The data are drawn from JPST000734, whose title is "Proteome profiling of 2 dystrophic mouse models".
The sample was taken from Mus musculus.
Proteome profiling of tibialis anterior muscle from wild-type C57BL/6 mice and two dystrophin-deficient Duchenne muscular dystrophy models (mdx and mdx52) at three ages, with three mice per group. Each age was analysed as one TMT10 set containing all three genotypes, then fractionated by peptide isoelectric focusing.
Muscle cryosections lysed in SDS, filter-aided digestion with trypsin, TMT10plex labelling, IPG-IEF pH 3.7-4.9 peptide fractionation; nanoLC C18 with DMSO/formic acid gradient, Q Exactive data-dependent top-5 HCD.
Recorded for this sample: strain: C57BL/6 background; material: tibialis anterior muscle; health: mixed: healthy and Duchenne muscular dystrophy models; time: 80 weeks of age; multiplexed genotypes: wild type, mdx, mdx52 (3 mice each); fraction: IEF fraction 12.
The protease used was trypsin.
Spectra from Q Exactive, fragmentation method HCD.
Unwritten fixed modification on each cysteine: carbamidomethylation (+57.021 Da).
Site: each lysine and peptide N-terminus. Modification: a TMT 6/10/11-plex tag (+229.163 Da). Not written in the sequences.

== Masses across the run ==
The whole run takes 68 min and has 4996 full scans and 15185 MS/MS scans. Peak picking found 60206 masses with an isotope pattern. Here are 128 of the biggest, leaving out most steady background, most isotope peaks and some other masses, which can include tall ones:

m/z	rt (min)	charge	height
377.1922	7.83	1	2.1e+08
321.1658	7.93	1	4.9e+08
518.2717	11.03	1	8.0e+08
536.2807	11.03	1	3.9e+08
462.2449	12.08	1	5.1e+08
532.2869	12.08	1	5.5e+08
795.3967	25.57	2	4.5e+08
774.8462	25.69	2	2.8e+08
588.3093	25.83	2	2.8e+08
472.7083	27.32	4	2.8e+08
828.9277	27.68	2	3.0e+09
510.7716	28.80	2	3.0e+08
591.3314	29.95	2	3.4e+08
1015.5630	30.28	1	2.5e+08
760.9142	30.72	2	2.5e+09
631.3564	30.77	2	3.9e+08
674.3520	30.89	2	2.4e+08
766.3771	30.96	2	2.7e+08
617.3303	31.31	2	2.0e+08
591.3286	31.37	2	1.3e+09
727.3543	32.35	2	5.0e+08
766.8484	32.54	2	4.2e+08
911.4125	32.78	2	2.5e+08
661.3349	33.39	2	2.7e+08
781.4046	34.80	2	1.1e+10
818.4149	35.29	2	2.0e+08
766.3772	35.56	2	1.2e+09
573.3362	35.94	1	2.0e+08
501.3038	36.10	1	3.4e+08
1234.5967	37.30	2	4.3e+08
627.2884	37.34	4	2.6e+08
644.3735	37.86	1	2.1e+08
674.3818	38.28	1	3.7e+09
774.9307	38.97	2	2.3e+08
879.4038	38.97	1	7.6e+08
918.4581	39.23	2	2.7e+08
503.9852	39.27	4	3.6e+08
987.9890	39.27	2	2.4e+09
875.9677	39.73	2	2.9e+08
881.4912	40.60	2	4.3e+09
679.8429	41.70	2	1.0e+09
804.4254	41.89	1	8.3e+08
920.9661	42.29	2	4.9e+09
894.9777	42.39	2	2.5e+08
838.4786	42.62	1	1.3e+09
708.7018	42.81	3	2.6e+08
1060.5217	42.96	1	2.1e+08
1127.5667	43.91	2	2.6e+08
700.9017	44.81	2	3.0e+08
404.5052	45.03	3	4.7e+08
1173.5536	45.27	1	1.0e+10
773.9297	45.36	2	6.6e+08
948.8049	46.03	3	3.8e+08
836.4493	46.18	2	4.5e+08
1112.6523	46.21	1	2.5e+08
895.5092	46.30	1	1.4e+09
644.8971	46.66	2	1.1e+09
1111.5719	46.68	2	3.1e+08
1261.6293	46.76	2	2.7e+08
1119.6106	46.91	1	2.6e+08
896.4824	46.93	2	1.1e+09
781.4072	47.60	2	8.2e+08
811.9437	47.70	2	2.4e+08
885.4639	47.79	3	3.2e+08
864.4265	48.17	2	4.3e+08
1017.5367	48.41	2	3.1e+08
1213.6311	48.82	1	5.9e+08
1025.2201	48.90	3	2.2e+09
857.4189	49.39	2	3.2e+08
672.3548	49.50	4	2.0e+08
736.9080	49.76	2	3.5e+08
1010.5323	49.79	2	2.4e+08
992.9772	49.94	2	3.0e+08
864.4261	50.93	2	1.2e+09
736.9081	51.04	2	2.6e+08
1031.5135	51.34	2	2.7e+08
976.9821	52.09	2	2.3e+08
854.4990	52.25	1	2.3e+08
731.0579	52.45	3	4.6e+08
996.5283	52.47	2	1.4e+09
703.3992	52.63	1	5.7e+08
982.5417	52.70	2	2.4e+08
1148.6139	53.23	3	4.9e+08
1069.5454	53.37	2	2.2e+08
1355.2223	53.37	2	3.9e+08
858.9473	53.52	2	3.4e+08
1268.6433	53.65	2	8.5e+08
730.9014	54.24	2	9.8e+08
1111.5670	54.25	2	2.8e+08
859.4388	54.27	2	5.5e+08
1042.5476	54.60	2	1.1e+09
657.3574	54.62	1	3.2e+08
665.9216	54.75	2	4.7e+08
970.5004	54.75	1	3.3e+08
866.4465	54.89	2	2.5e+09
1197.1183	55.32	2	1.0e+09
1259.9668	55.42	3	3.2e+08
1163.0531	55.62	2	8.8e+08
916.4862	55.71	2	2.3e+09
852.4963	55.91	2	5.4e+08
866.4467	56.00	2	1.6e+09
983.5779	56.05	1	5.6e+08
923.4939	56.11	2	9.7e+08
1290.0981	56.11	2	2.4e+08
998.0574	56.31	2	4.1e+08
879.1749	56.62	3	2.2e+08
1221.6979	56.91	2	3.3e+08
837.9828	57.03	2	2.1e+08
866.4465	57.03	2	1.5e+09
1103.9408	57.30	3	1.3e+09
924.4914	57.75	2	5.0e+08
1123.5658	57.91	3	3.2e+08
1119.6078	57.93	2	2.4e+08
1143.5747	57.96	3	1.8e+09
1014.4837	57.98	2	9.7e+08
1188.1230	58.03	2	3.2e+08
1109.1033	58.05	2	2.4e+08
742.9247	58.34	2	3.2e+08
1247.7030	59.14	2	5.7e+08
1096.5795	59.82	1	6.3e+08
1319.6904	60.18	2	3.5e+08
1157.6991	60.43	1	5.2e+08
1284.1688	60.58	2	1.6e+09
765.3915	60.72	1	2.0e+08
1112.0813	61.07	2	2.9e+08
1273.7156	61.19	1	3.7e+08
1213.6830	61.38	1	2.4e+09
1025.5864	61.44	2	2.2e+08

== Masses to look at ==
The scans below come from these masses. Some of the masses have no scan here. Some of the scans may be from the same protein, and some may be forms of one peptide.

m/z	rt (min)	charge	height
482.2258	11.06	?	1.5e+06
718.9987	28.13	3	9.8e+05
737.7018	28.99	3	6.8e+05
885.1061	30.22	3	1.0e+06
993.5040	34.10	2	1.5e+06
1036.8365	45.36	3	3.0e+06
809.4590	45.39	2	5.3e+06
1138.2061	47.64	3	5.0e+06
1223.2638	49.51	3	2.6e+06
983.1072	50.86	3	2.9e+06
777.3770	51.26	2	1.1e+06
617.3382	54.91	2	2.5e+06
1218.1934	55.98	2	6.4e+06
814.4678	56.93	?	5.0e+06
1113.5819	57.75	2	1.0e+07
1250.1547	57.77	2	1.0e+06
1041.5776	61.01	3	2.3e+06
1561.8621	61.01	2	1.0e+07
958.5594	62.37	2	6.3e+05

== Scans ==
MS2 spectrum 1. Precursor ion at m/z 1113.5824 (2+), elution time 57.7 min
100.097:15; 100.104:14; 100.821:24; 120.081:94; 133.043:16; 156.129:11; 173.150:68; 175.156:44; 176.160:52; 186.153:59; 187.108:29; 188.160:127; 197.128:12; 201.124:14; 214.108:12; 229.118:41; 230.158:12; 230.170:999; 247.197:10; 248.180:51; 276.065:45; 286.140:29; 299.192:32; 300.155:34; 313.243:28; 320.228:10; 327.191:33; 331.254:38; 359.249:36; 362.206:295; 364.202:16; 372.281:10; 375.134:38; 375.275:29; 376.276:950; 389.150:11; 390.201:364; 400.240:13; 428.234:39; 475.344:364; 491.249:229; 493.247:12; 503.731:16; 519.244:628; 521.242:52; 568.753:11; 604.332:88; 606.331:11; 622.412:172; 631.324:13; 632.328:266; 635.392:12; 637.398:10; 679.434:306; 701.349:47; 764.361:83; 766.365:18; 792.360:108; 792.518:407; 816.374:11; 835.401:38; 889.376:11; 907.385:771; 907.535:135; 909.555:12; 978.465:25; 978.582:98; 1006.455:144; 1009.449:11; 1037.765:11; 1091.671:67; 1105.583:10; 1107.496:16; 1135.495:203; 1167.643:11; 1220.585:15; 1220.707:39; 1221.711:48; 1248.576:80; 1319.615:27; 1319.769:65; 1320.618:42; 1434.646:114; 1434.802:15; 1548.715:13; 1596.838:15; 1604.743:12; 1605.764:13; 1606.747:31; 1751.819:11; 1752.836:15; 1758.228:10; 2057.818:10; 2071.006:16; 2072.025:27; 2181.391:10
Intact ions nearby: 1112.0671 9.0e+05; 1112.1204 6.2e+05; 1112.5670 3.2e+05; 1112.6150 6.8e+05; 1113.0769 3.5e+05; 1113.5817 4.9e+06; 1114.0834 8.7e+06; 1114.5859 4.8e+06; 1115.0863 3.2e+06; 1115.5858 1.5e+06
Matched peaks:
y1: 376.276
y2: 475.344
y3: 622.412
y4: 679.434
y5: 792.518
y7: 978.582
y8: 1091.671
y9: 1220.707
y10: 1319.769
y11: 1434.802
b1: 390.201
b2: 519.244
b3: 632.328
b4: 792.360
b5: 907.385
b6: 1006.455
b7: 1135.495
b8: 1248.576
b9: 1319.615
b10: 1434.646
b12: 1604.743
b13: 1751.819
y1-NH3: 359.249
b5-H2O: 889.376
a1: 362.206
a2: 491.249
a3: 604.332
a4: 764.361
a6: 978.465
a7: 1107.496
a8: 1220.585
internal VE-CO: 201.124
internal VE: 229.118
internal CD: 276.065
internal DLG: 286.140
internal LAD: 300.155
internal CDV: 375.134
internal LCD: 389.150
imm F: 120.081
imm C(cam): 133.043
cleaved tag: 230.170
y9 13C: 1221.711
b9 13C: 1320.618
b13 13C: 1752.836
Proposed peptide: CELCDVELADLGFVK
Conf.: 0.99
Protein: LIM and senescent cell antigen-like-containing domain protein 2 (Lims2, Q91XD2)

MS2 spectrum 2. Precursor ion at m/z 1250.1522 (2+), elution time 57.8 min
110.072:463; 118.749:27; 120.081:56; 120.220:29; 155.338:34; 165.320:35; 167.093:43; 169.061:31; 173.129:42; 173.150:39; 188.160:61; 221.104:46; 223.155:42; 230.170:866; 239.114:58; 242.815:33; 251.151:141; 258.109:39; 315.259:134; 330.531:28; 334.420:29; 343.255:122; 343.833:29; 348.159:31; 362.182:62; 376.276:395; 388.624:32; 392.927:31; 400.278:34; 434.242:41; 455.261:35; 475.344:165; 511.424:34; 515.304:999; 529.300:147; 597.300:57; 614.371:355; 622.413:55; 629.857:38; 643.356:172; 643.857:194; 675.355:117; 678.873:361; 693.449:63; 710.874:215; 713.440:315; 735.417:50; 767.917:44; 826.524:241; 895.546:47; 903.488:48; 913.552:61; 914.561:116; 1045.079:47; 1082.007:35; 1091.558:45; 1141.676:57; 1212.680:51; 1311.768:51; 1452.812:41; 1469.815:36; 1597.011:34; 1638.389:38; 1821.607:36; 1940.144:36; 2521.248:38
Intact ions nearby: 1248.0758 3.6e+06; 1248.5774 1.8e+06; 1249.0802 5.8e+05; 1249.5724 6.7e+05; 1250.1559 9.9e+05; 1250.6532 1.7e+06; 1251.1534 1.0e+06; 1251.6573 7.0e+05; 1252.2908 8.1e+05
Matched peaks:
y5: 597.300
b1: 343.255
b2: 400.278
b3: 515.304
b4: 614.371
b5: 713.440
b6: 826.524
b7: 913.552
b9: 1141.676
b11: 1311.768
b7-H2O: 895.546
a1: 315.259
imm H: 110.072
cleaved tag: 230.170
Proposed peptide: IGDVVLSIDGISAQGM[Oxidation]THLEAQ
Conf.: 0.98
Protein: PDZ and LIM domain protein 5 (Pdlim5, Q8CI51)

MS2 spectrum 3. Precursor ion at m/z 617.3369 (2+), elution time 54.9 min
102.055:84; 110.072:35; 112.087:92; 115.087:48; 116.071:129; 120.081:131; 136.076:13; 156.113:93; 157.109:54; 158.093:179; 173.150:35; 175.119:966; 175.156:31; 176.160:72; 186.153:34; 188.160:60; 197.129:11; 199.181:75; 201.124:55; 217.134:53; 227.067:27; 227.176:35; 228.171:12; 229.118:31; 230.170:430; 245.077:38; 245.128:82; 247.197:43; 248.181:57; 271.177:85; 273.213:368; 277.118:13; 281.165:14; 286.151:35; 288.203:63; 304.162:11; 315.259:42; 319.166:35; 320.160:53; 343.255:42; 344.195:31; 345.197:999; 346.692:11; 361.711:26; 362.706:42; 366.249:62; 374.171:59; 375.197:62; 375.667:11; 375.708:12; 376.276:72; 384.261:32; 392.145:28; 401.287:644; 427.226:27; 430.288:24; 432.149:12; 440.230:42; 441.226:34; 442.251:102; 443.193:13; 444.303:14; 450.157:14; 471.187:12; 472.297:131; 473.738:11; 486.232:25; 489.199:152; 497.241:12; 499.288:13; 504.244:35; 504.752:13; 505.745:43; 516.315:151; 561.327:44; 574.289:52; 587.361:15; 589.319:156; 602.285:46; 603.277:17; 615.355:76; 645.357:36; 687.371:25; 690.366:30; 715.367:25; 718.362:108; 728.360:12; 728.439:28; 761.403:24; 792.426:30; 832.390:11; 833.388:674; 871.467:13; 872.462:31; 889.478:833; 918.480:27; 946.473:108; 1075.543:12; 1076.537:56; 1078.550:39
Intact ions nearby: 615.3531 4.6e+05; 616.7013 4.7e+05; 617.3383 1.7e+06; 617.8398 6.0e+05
Matched peaks:
y1: 175.119
y2: 288.203
y3: 401.287
y4: 516.315
y5: 645.357
y6: 792.426
y7: 889.478
b1: 345.197
b2: 442.251
b3: 589.319
b4: 718.362
b5: 833.388
b6: 946.473
y1-H2O: 157.109
y1-NH3: 158.093
y2-NH3: 271.177
y3-NH3: 384.261
y4-NH3: 499.288
y7-H2O: 871.467
a3: 561.327
a4: 690.366
a6: 918.480
internal LL-CO: 199.181
internal DL-CO: 201.124
internal PF-CO: 217.134
internal ED-H2O: 227.067
internal LL: 227.176
internal DL: 229.118
internal ED: 245.077
internal PF: 245.128
internal FE: 277.118
internal PFE: 374.171
internal FED: 392.145
internal PFED: 489.199
internal PFEDL: 602.285
internal PFEDLL: 715.367
imm E: 102.055
imm R-NH3: 112.087
imm F: 120.081
cleaved tag: 230.170
Proposed peptide: DPFEDLLR
Conf.: 0.99
Protein: DENN domain-containing protein 1A (Dennd1a, Q8K382)

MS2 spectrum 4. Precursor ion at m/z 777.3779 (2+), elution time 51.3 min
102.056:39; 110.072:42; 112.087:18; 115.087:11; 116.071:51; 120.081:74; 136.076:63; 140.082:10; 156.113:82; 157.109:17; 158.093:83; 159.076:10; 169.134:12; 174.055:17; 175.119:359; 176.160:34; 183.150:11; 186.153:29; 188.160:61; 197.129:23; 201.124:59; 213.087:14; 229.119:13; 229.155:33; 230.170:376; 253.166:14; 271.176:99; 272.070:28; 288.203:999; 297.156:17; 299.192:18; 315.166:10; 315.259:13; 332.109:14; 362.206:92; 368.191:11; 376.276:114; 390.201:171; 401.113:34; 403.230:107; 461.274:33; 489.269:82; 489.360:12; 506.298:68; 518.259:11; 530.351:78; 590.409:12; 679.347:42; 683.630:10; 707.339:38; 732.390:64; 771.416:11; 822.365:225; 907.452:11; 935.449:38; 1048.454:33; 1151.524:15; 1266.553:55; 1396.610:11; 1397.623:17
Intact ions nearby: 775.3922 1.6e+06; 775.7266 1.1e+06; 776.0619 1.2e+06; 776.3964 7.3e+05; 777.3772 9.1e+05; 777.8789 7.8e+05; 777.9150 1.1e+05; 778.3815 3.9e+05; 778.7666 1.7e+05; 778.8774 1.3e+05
Matched peaks:
y1: 175.119
y2: 288.203
y3: 403.230
y4: 518.259
y6: 732.390
b1: 390.201
b2: 489.269
b3: 707.339
b4: 822.365
b5: 935.449
b7: 1151.524
b8: 1266.553
y1-H2O: 157.109
y1-NH3: 158.093
y2-NH3: 271.176
y8-NH3: 1048.454
a1: 362.206
a2: 461.274
a3: 679.347
a5: 907.452
internal DL-CO: 201.124
internal DL: 229.119
internal TDD: 332.109
imm R-NH3: 112.087
cleaved tag: 230.170
Proposed peptide: CVW[Dioxidation]DLTDDLR
Conf.: 0.90
Protein: Laminin subunit alpha-4 (Lama4, P97927)

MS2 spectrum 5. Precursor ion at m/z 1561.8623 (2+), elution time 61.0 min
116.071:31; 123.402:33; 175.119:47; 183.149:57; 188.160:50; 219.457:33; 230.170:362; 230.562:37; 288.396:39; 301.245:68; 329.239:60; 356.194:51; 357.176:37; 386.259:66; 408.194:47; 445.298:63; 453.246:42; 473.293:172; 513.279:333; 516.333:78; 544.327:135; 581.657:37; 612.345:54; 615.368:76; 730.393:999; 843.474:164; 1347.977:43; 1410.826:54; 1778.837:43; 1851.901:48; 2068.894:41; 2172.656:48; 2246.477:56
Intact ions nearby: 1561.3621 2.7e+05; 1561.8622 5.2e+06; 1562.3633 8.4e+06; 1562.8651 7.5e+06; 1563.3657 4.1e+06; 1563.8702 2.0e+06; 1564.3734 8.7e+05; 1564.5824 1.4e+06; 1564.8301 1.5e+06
Matched peaks:
y1: 175.119
y5: 513.279
y6: 612.345
y14: 1410.826
b1: 329.239
b2: 386.259
b3: 473.293
b4: 544.327
b5: 615.368
b6: 730.393
b7: 843.474
a1: 301.245
a3: 445.298
a4: 516.333
cleaved tag: 230.170
Proposed peptide: VGSAADIPINISETDLSLLTATVVPPSGR
Conf.: 0.90
Protein: Filamin-A (Flna, Q8BTM8)

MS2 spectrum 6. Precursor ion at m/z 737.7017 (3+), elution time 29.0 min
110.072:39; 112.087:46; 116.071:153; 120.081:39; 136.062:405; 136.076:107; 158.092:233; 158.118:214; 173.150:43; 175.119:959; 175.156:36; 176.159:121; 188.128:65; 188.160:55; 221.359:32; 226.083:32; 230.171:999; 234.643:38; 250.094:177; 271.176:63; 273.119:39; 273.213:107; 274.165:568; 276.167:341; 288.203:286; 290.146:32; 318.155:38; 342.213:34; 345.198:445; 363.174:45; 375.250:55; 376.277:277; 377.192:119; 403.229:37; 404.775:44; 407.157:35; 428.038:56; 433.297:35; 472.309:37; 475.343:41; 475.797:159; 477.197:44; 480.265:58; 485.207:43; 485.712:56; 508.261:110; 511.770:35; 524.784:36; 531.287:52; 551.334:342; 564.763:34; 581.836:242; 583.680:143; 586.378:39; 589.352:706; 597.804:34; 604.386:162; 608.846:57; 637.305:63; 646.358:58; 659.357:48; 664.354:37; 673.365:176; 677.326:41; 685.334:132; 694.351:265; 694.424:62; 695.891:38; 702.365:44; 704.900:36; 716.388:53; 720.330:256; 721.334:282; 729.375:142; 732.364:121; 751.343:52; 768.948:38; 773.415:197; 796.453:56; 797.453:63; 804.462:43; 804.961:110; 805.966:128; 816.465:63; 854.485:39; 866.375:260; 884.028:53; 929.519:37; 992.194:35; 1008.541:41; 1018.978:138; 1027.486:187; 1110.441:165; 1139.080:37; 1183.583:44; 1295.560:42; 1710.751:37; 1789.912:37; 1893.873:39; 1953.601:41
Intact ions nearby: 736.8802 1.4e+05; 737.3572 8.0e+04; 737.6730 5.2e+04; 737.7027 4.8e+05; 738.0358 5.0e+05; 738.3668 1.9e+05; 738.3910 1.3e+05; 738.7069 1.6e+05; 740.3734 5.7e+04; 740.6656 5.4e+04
Matched peaks:
y1: 175.119
y2: 290.146
y3: 403.229
y4: 531.287
y7²⁺: 551.334
y8²⁺: 608.846
y9²⁺: 673.365
b1: 345.198
b2: 508.261
b3: 637.305
b4: 751.343
b5: 866.375
b7: 1110.441
y1-NH3: 158.092
y2-NH3: 273.119
y9-H2O²⁺: 664.354
a2: 480.265
internal YEN: 407.157
imm R-NH3: 112.087
imm Y: 136.076
cleaved tag: 230.171
Proposed peptide: DYENDEDVNKQLDR
Conf.: 0.99
Protein: Trafficking protein particle complex subunit 3 (Trappc3, O55013)

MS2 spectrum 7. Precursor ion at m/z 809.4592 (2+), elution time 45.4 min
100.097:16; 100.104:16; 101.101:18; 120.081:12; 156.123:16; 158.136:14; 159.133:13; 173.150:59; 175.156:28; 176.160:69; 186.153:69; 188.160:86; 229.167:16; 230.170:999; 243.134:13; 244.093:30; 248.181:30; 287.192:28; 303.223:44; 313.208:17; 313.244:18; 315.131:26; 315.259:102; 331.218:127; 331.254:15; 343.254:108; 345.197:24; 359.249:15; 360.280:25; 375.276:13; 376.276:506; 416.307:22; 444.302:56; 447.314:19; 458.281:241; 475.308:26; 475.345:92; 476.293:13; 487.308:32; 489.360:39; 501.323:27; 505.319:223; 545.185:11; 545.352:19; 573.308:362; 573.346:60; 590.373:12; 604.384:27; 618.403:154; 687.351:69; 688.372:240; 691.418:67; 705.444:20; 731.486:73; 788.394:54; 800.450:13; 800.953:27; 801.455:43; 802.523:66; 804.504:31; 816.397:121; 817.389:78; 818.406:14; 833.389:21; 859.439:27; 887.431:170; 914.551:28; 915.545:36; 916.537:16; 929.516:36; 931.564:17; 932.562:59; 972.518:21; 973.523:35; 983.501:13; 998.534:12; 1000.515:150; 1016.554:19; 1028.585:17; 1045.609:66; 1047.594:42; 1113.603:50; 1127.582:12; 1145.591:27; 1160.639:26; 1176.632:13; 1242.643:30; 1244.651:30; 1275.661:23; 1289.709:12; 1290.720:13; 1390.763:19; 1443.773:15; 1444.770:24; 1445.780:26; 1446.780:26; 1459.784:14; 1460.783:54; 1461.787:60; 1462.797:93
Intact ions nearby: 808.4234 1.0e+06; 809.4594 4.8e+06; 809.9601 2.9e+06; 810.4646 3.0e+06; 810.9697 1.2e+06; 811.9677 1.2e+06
Matched peaks:
y1: 376.276
y2: 505.319
y3: 618.403
y4: 731.486
y5: 802.523
y6: 931.564
y7: 1045.609
y8: 1160.639
y9: 1275.661
b1: 343.254
b2: 458.281
b3: 573.308
b4: 687.351
b5: 816.397
b6: 887.431
b7: 1000.515
b8: 1113.603
b9: 1242.643
y1-NH3: 359.249
y2-H2O: 487.308
y7-NH3: 1028.585
a1: 315.259
a5: 788.394
a6: 859.439
a7: 972.518
precursor-H2O²⁺: 800.450
precursor-NH3²⁺: 800.953
internal IE: 243.134
internal NE: 244.093
internal NEA: 315.131
cleaved tag: 230.170
precursor-NH3²⁺ 13C: 801.455
Proposed peptide: LDDNEALIEK
Conf.: 0.99
Protein: Signal recognition particle subunit SRP54 (Srp54, P14576)

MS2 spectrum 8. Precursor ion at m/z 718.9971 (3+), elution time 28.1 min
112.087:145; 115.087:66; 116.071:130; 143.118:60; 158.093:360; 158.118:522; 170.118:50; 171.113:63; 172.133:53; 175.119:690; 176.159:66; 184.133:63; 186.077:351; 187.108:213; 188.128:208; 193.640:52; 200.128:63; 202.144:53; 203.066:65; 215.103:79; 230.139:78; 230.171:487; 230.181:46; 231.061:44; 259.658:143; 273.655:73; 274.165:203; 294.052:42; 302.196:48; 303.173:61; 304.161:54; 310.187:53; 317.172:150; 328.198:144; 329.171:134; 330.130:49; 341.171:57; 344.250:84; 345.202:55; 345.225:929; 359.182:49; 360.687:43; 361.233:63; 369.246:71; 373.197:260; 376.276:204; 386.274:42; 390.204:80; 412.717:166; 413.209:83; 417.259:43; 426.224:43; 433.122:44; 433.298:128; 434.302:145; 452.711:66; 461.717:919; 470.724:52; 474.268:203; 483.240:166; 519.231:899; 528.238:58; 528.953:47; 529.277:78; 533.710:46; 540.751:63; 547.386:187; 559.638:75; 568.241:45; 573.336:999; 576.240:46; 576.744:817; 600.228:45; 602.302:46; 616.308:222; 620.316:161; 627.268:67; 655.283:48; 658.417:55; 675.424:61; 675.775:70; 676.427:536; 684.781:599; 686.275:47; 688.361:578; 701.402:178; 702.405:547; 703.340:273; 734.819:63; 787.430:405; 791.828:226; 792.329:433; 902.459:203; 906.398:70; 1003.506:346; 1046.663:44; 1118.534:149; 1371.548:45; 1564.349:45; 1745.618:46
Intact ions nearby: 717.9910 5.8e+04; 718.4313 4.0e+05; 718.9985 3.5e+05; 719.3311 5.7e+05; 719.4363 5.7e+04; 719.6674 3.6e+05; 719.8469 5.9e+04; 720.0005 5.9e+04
Matched peaks:
y1: 175.119
y3: 345.225
y4: 474.268
y5: 573.336
y6: 688.361
y7: 787.430
y8: 902.459
y9: 1003.506
y10: 1118.534
b1: 386.274
b1²⁺: 193.640
b2²⁺: 273.655
b3²⁺: 317.172
b4²⁺: 360.687
b6²⁺: 461.717
b7²⁺: 519.231
b8²⁺: 576.744
b9²⁺: 627.268
b10²⁺: 684.781
b12²⁺: 791.828
y1-NH3: 158.093
y3-NH3: 328.198
b2-NH3: 529.277
b3-NH3: 616.308
b4-NH3: 703.340
b6-H2O²⁺: 452.711
b10-H2O²⁺: 675.775
internal GL-CO: 143.118
internal GL: 171.113
internal DV-CO: 187.108
internal SD: 203.066
internal DV: 215.103
internal DD: 231.061
internal DVD: 330.130
internal SDDD: 433.122
imm R-NH3: 112.087
cleaved tag: 230.171
Proposed peptide: RCSSSDDDTDVDVEGLR
Conf.: 0.99
Protein: Pre-B-cell leukemia transcription factor-interacting protein 1 (Pbxip1, Q3TVI8)

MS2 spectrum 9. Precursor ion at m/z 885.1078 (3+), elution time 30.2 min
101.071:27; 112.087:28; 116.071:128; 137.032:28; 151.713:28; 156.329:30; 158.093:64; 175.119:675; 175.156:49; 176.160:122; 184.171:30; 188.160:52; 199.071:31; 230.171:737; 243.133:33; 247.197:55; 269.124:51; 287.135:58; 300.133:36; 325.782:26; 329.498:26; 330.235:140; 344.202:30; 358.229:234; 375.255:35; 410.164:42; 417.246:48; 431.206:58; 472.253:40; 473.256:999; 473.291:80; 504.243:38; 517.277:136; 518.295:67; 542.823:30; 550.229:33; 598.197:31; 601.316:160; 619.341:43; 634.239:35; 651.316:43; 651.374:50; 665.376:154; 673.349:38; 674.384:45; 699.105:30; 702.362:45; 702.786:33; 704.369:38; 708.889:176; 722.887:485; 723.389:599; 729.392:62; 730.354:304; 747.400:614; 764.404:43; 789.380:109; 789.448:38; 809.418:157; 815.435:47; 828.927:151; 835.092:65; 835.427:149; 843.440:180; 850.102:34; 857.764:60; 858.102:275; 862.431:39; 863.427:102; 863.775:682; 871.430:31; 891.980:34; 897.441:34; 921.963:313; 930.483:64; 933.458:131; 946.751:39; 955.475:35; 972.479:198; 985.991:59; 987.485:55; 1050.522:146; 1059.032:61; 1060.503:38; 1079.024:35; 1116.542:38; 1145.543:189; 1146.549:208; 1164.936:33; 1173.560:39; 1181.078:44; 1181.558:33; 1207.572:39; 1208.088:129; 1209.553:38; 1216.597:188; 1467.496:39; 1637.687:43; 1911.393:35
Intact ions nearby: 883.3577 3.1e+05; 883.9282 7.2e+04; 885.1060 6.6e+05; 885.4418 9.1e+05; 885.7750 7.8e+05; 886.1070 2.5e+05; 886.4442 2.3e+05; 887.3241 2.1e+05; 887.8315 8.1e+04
Matched peaks:
y1: 175.119
y3: 417.246
y4: 518.295
y5: 619.341
y6: 747.400
y7: 862.431
y8: 933.458
y10: 1209.553
b1: 358.229
b2: 473.256
b3: 601.316
b4: 730.354
b5: 843.440
b6: 972.479
b7²⁺: 665.376
b8²⁺: 722.887
y1-NH3: 158.093
y2-NH3: 287.135
y6-H2O: 729.392
y10-CH4SO: 1145.543
a1: 330.235
a4: 702.362
precursor-CH4SO³⁺: 863.775
internal EL: 243.133
internal KD: 473.291
imm Q: 101.071
imm R-NH3: 112.087
cleaved tag: 230.171
b8²⁺ 13C: 723.389
y10-CH4SO 13C: 1146.549
Proposed peptide: QDQELEKDM[Oxidation]EADQTTLER
Conf.: 0.99
Protein: ATP-binding cassette sub-family C member 9 (Abcc9, P70170)

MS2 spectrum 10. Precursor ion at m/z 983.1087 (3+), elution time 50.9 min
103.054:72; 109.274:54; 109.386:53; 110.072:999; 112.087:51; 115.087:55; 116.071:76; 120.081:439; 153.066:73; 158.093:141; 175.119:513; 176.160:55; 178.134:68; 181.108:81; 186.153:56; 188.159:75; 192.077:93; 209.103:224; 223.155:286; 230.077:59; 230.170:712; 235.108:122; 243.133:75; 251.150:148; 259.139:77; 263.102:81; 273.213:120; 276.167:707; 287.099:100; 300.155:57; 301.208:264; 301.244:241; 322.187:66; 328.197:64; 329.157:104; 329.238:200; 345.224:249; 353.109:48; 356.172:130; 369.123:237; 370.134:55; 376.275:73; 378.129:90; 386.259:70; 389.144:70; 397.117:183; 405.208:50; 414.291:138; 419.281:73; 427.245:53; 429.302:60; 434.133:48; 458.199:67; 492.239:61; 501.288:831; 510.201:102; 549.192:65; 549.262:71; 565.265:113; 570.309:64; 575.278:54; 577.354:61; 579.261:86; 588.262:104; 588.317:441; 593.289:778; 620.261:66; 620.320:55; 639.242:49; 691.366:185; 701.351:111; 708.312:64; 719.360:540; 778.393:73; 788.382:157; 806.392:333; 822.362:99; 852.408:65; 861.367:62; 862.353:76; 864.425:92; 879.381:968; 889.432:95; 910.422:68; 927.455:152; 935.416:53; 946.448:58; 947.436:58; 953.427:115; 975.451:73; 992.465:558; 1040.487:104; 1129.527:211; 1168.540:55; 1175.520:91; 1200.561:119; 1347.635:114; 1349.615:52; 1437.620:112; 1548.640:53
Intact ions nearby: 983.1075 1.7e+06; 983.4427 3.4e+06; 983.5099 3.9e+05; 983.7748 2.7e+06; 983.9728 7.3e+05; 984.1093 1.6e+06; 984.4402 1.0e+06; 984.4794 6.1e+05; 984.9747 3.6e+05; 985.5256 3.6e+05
Matched peaks:
y1: 175.119
y2: 276.167
y3: 405.208
y4: 492.239
y5: 593.289
y6: 708.312
y7: 822.362
y8: 879.381
y9: 992.465
y10: 1129.527
y10²⁺: 565.265
y11: 1200.561
y12: 1347.635
b1: 329.238
b2: 386.259
b3: 501.288
b4: 588.317
b5: 719.360
b6: 806.392
b7: 953.427
y1-NH3: 158.093
y2-NH3: 259.139
y5-H2O: 575.278
y8-H2O: 861.367
y8-NH3: 862.353
b4-H2O: 570.309
b5-H2O: 701.351
b6-H2O: 788.382
b7-CH4SO: 889.432
b7-H2O: 935.416
b8-CH4SO: 946.448
b10-CH4SO: 1175.520
b12-CH4SO: 1437.620
a1: 301.244
a5: 691.366
a6: 778.393
internal AH-CO: 181.108
internal AH: 209.103
internal HI-CO: 223.155
internal ND: 230.077
internal DF-CO: 235.108
internal HI: 251.150
internal DF: 263.102
internal GND: 287.099
internal AHI: 322.187
internal FAH: 356.172
internal DFD: 378.129
internal M[Oxidation]GND: 434.133
imm H: 110.072
imm R-NH3: 112.087
imm F: 120.081
cleaved tag: 230.170
Proposed peptide: VGDSMSM[Oxidation]GNDFDVFAHIGNDTSETR
Conf.: 0.99
Protein: Protein-glutamine gamma-glutamyltransferase 2 (Tgm2, P21981)

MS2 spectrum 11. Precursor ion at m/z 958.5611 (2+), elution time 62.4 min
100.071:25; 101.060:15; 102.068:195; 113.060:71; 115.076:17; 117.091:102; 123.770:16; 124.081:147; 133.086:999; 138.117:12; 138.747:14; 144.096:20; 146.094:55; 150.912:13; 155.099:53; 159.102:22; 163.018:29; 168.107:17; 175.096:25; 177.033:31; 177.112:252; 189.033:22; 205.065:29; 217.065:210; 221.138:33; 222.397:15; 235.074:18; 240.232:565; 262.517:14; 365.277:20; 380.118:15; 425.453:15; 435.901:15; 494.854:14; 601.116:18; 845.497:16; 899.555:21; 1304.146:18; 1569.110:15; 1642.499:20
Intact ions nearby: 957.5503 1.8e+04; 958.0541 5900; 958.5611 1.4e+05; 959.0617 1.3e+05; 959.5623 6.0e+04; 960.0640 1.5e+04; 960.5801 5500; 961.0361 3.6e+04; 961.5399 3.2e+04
Matched peaks: -
Proposed peptide: no confident match

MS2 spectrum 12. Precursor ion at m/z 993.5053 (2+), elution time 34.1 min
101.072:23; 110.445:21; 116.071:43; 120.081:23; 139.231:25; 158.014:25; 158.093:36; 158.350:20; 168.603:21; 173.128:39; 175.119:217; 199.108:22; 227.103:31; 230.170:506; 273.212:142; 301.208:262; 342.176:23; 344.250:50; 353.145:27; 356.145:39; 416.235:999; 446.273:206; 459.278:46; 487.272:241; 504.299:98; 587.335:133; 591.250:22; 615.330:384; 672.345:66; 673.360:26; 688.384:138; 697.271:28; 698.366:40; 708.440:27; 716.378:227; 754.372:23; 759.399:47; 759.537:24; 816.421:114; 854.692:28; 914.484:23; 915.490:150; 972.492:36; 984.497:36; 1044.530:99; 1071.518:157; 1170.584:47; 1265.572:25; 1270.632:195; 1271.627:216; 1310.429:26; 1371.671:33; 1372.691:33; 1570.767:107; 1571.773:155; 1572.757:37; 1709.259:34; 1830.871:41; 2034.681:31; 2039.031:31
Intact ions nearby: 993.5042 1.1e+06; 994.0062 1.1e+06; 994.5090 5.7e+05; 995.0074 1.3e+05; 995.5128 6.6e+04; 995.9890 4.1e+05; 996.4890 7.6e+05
Matched peaks:
y1: 175.119
y4: 446.273
y7: 759.399
y8: 816.421
y9: 915.490
y10: 1044.530
y12: 1270.632
y13: 1371.671
y15: 1570.767
b1: 301.208
b2: 416.235
b3: 487.272
b4: 615.330
b5: 716.378
b8: 1071.518
b9: 1170.584
y1-NH3: 158.093
b5-H2O: 698.366
a1: 273.212
a3: 459.278
a4: 587.335
a5: 688.384
precursor-H2O²⁺: 984.497
internal TP: 199.108
internal PE: 227.103
internal PEE: 356.145
imm Q: 101.072
cleaved tag: 230.170
y12 13C: 1271.627
y15 13C: 1571.773
Proposed peptide: ADAQTPEEVGPSEASLR
Conf.: 0.99
Protein: Vacuolar ATPase assembly protein VMA22 (Vma22, Q8VE99)

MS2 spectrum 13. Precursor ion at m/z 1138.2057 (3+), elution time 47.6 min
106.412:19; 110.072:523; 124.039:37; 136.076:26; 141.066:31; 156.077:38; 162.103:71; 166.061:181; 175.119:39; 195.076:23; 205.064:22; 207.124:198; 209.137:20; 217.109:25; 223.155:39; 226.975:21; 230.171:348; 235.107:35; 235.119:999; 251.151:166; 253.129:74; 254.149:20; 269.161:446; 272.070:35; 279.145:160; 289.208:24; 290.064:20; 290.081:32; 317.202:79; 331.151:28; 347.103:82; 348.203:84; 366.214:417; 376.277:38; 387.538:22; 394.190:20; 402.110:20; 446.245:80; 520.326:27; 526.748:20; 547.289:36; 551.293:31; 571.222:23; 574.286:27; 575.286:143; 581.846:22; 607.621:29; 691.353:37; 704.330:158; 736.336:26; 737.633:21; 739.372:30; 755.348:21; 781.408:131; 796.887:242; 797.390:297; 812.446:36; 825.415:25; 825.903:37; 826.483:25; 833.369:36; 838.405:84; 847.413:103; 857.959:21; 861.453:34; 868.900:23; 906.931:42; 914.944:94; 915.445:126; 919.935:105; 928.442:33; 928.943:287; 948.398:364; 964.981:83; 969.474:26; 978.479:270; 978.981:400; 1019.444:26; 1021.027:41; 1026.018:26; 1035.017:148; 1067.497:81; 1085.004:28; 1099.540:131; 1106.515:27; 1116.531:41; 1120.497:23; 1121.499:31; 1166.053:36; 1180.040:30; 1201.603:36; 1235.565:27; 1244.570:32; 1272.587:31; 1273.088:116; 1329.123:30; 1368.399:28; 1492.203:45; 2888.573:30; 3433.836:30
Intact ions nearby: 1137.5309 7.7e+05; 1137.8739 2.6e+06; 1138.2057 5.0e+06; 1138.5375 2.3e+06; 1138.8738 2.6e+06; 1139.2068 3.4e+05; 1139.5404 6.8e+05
Matched peaks:
y2: 269.161
y3: 366.214
y5: 551.293
y7: 755.348
b1: 317.202
b2: 446.245
b3: 575.286
b4: 704.330
b5: 833.369
b6: 948.398
b7: 1019.444
b9²⁺: 739.372
b10²⁺: 796.887
b11²⁺: 847.413
b12²⁺: 928.943
b13²⁺: 978.479
b14²⁺: 1035.017
b15²⁺: 1099.540
b18²⁺: 1272.587
b19²⁺: 1329.123
y2-H2O: 251.151
y3-H2O: 348.203
y7-CH4SO: 691.353
y9-CH4SO: 861.453
b11-H2O²⁺: 838.405
b12-H2O²⁺: 919.935
b13-H2O²⁺: 969.474
b14-H2O²⁺: 1026.018
b17-NH3²⁺: 1235.565
a1: 289.208
a3: 547.289
precursor-CH4SO³⁺: 1116.531
internal GM[Oxidation]: 205.064
internal PH-CO: 207.124
internal PH: 235.119
internal EC-H2O: 272.070
internal EC: 290.081
internal CEG: 347.103
imm H: 110.072
imm Y: 136.076
cleaved tag: 230.171
b10²⁺ 13C: 797.390
b13²⁺ 13C: 978.981
b18²⁺ 13C: 1273.088
Proposed peptide: SEEEEDATKDTYVIECEGIGM[Oxidation]ANPHL via the M+1 peak
Conf.: 0.99
Protein: RNA 3'-terminal phosphate cyclase (RtcA, Q9D7H3)

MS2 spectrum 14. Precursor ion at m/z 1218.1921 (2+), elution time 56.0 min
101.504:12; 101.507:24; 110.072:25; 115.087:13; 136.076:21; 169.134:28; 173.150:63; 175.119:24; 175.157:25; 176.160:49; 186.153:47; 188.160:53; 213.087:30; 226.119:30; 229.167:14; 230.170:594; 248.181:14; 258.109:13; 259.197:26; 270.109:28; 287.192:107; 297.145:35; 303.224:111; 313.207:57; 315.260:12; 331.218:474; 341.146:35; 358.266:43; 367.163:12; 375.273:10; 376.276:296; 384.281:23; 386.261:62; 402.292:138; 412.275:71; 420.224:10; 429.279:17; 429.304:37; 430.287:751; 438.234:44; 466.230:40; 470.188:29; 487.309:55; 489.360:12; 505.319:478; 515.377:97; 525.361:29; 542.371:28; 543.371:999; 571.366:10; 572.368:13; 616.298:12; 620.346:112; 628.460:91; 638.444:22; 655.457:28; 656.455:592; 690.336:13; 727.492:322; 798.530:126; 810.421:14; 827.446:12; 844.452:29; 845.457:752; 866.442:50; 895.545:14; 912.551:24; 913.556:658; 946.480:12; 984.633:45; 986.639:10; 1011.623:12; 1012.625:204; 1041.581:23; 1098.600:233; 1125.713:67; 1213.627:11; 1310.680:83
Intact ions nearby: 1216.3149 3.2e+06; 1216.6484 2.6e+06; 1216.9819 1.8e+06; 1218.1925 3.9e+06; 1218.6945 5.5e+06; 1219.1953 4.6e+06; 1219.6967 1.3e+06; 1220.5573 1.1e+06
Matched peaks:
y1: 376.276
y2: 505.319
y3: 620.346
y5: 845.457
y7: 1041.581
y8: 1098.600
y9: 1213.627
y10: 1310.680
b1: 331.218
b2: 430.287
b3: 543.371
b4: 656.455
b5: 727.492
b6: 798.530
b7: 913.556
b8: 1012.625
b9: 1125.713
y1-H2O: 358.266
y2-H2O: 487.309
y5-H2O: 827.446
y13-H2O²⁺: 810.421
b2-H2O: 412.275
b3-H2O: 525.361
b4-H2O: 638.444
b7-H2O: 895.545
a1: 303.224
a2: 402.292
a3: 515.377
a4: 628.460
a8: 984.633
internal PD: 213.087
internal PQ: 226.119
internal AAD: 258.109
internal PDG: 270.109
internal PQD: 341.146
internal PDGP: 367.163
internal PDGPV: 466.230
internal PQDE: 470.188
cleaved tag: 230.170
Proposed peptide: TVLIAADVLPDGPVPQDEK
Conf.: 0.99
Protein: Coiled-coil domain-containing protein 134 (Ccdc134, Q8C7V8)

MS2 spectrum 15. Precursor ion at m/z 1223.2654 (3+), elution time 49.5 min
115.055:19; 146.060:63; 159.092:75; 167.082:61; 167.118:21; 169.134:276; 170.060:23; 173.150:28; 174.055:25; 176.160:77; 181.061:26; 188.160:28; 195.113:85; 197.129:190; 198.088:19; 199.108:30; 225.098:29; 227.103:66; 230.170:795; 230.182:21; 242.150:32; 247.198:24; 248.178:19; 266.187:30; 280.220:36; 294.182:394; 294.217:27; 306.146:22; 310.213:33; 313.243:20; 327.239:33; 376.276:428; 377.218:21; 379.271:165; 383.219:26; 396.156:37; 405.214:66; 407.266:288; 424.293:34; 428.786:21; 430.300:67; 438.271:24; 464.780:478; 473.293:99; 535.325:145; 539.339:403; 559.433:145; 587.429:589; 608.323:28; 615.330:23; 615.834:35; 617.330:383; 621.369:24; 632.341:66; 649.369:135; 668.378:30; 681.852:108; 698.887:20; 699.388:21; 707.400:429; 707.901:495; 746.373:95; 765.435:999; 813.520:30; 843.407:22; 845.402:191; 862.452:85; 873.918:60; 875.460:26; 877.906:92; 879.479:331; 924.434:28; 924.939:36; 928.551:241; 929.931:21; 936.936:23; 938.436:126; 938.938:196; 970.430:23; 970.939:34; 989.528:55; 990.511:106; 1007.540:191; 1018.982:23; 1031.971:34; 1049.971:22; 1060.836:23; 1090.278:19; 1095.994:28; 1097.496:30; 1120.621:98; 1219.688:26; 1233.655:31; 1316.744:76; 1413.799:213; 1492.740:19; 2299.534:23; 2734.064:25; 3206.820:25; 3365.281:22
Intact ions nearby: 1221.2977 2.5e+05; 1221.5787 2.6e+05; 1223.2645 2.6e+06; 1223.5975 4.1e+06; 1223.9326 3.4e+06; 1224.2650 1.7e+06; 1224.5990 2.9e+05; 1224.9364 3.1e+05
Matched peaks:
y1: 376.276
y2: 539.339
y3: 668.378
y4: 765.435
y4²⁺: 383.219
y5: 879.479
y6: 1007.540
y7: 1120.621
y8: 1219.688
y9: 1316.744
y10: 1413.799
y10²⁺: 707.400
b1: 587.429
b1²⁺: 294.217
b3: 813.520
b3²⁺: 407.266
b4: 928.551
b4²⁺: 464.780
b6: 1233.655
b6²⁺: 617.330
b7²⁺: 681.852
b8²⁺: 746.373
b12²⁺: 970.430
y5-NH3: 862.452
y6-H2O: 989.528
y6-NH3: 990.511
y10-NH3²⁺: 698.887
b6-H2O²⁺: 608.323
a1: 559.433
internal PP-CO: 167.118
internal PV-CO: 169.134
internal PP: 195.113
internal PV: 197.129
internal PE-CO: 199.108
internal PE: 227.103
internal IQ: 242.150
internal PPV: 294.182
internal PVI: 310.213
internal PVIQ: 438.271
internal PPVIQ: 535.325
internal PPVIQN: 649.369
imm W: 159.092
cleaved tag: 230.170
y10-NH3²⁺ 13C: 699.388
y10²⁺ 13C: 707.901
b12²⁺ 13C: 970.939
Proposed peptide: KPEDW[Trp->Kynurenin]DEEM[Oxidation]DGEWEPPVIQNPEYK
Conf.: 0.85
Protein: Calreticulin (Calr, P14211)

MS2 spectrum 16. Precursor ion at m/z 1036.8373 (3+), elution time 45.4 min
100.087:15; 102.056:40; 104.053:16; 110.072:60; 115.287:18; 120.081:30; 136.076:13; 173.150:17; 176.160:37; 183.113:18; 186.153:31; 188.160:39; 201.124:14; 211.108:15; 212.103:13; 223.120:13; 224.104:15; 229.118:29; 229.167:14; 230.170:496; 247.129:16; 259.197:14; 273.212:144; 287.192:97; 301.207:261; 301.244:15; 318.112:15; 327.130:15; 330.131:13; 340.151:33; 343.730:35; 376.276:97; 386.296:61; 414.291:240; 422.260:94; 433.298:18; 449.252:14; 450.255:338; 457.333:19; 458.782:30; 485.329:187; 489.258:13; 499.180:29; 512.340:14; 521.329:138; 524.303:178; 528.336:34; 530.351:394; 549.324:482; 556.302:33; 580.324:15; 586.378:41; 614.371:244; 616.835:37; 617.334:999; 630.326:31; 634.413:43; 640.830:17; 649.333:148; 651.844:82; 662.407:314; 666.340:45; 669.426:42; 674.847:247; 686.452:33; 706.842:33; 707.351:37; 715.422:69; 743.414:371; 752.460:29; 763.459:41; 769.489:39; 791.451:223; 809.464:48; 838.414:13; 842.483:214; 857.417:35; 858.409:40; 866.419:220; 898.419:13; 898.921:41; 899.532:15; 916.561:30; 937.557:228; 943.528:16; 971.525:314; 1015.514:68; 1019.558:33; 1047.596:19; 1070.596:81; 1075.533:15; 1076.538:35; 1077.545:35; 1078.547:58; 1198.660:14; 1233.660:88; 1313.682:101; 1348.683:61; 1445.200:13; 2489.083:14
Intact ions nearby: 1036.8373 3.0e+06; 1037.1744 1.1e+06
Matched peaks:
y1: 376.276
y2: 433.298
y3: 530.351
y4: 686.452
y4²⁺: 343.730
y7²⁺: 556.302
y9²⁺: 649.333
y10²⁺: 706.842
y14²⁺: 898.419
b1: 301.207
b2: 414.291
b3: 485.329
b4: 614.371
b5: 743.414
b6: 842.483
b7: 971.525
b8: 1070.596
b9: 1198.660
b10: 1313.682
y3-H2O: 512.340
y4-NH3: 669.426
y7-CH4SO: 1047.596
y7-CH4SO²⁺: 524.303
y9-CH4SO: 1233.660
y9-CH4SO²⁺: 617.334
y10-CH4SO: 1348.683
y10-CH4SO²⁺: 674.847
y14-CH4SO²⁺: 866.419
a1: 273.212
a2: 386.296
a3: 457.333
a4: 586.378
a5: 715.422
a7: 943.528
precursor-CH4SO³⁺: 1015.514
internal PND: 327.130
internal AEE: 330.131
internal PNDDG: 499.180
imm E: 102.056
imm M: 104.053
imm F: 120.081
cleaved tag: 230.170
Proposed peptide: ALAEEVEVQDGPNDDGEM[Oxidation]FMRPGK
Conf.: 0.75
Close rivals: ALAEEVEVQDGPNDDGEMFM[Oxidation]RPGK 0.25
Too few site-determining ions to place the modification firmly.
Protein: Cytochrome c1, heme protein, mitochondrial (Cyc1, Q9D0M3)

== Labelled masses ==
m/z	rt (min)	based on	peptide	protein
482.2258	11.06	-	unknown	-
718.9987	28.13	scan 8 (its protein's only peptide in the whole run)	RCSSSDDDTDVDVEGLR	Pbxip1 (rests on one peptide)
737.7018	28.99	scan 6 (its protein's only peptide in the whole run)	DYENDEDVNKQLDR	Trappc3 (rests on one peptide)
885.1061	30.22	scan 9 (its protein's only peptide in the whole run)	QDQELEKDM[Oxidation]EADQTTLER	Abcc9 (rests on one peptide)
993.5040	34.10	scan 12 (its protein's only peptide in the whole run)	ADAQTPEEVGPSEASLR	Vma22 (rests on one peptide)
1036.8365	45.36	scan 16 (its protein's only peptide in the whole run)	ALAEEVEVQDGPNDDGEM[Oxidation]FMRPGK (site uncertain)	Cyc1 (rests on one peptide)
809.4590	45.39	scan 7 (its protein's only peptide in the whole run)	LDDNEALIEK	Srp54 (rests on one peptide)
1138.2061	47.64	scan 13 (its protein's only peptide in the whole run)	SEEEEDATKDTYVIECEGIGM[Oxidation]ANPHL via the M+1 peak	RtcA (rests on one peptide)
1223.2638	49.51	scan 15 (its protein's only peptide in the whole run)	KPEDW[Trp->Kynurenin]DEEM[Oxidation]DGEWEPPVIQNPEYK	Calr (rests on one peptide)
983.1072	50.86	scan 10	VGDSMSM[Oxidation]GNDFDVFAHIGNDTSETR	Tgm2
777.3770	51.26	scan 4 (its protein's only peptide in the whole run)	CVW[Dioxidation]DLTDDLR	Lama4 (rests on one peptide)
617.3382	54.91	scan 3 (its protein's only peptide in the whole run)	DPFEDLLR	Dennd1a (rests on one peptide)
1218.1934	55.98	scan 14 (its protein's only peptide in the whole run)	TVLIAADVLPDGPVPQDEK	Ccdc134 (rests on one peptide)
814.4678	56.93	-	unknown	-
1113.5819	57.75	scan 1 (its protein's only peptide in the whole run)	CELCDVELADLGFVK	Lims2 (rests on one peptide)
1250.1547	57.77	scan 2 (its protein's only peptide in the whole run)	IGDVVLSIDGISAQGM[Oxidation]THLEAQ	Pdlim5 (rests on one peptide)
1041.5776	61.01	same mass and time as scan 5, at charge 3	VGSAADIPINISETDLSLLTATVVPPSGR	Flna
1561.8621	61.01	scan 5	VGSAADIPINISETDLSLLTATVVPPSGR	Flna
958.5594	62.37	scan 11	unknown	-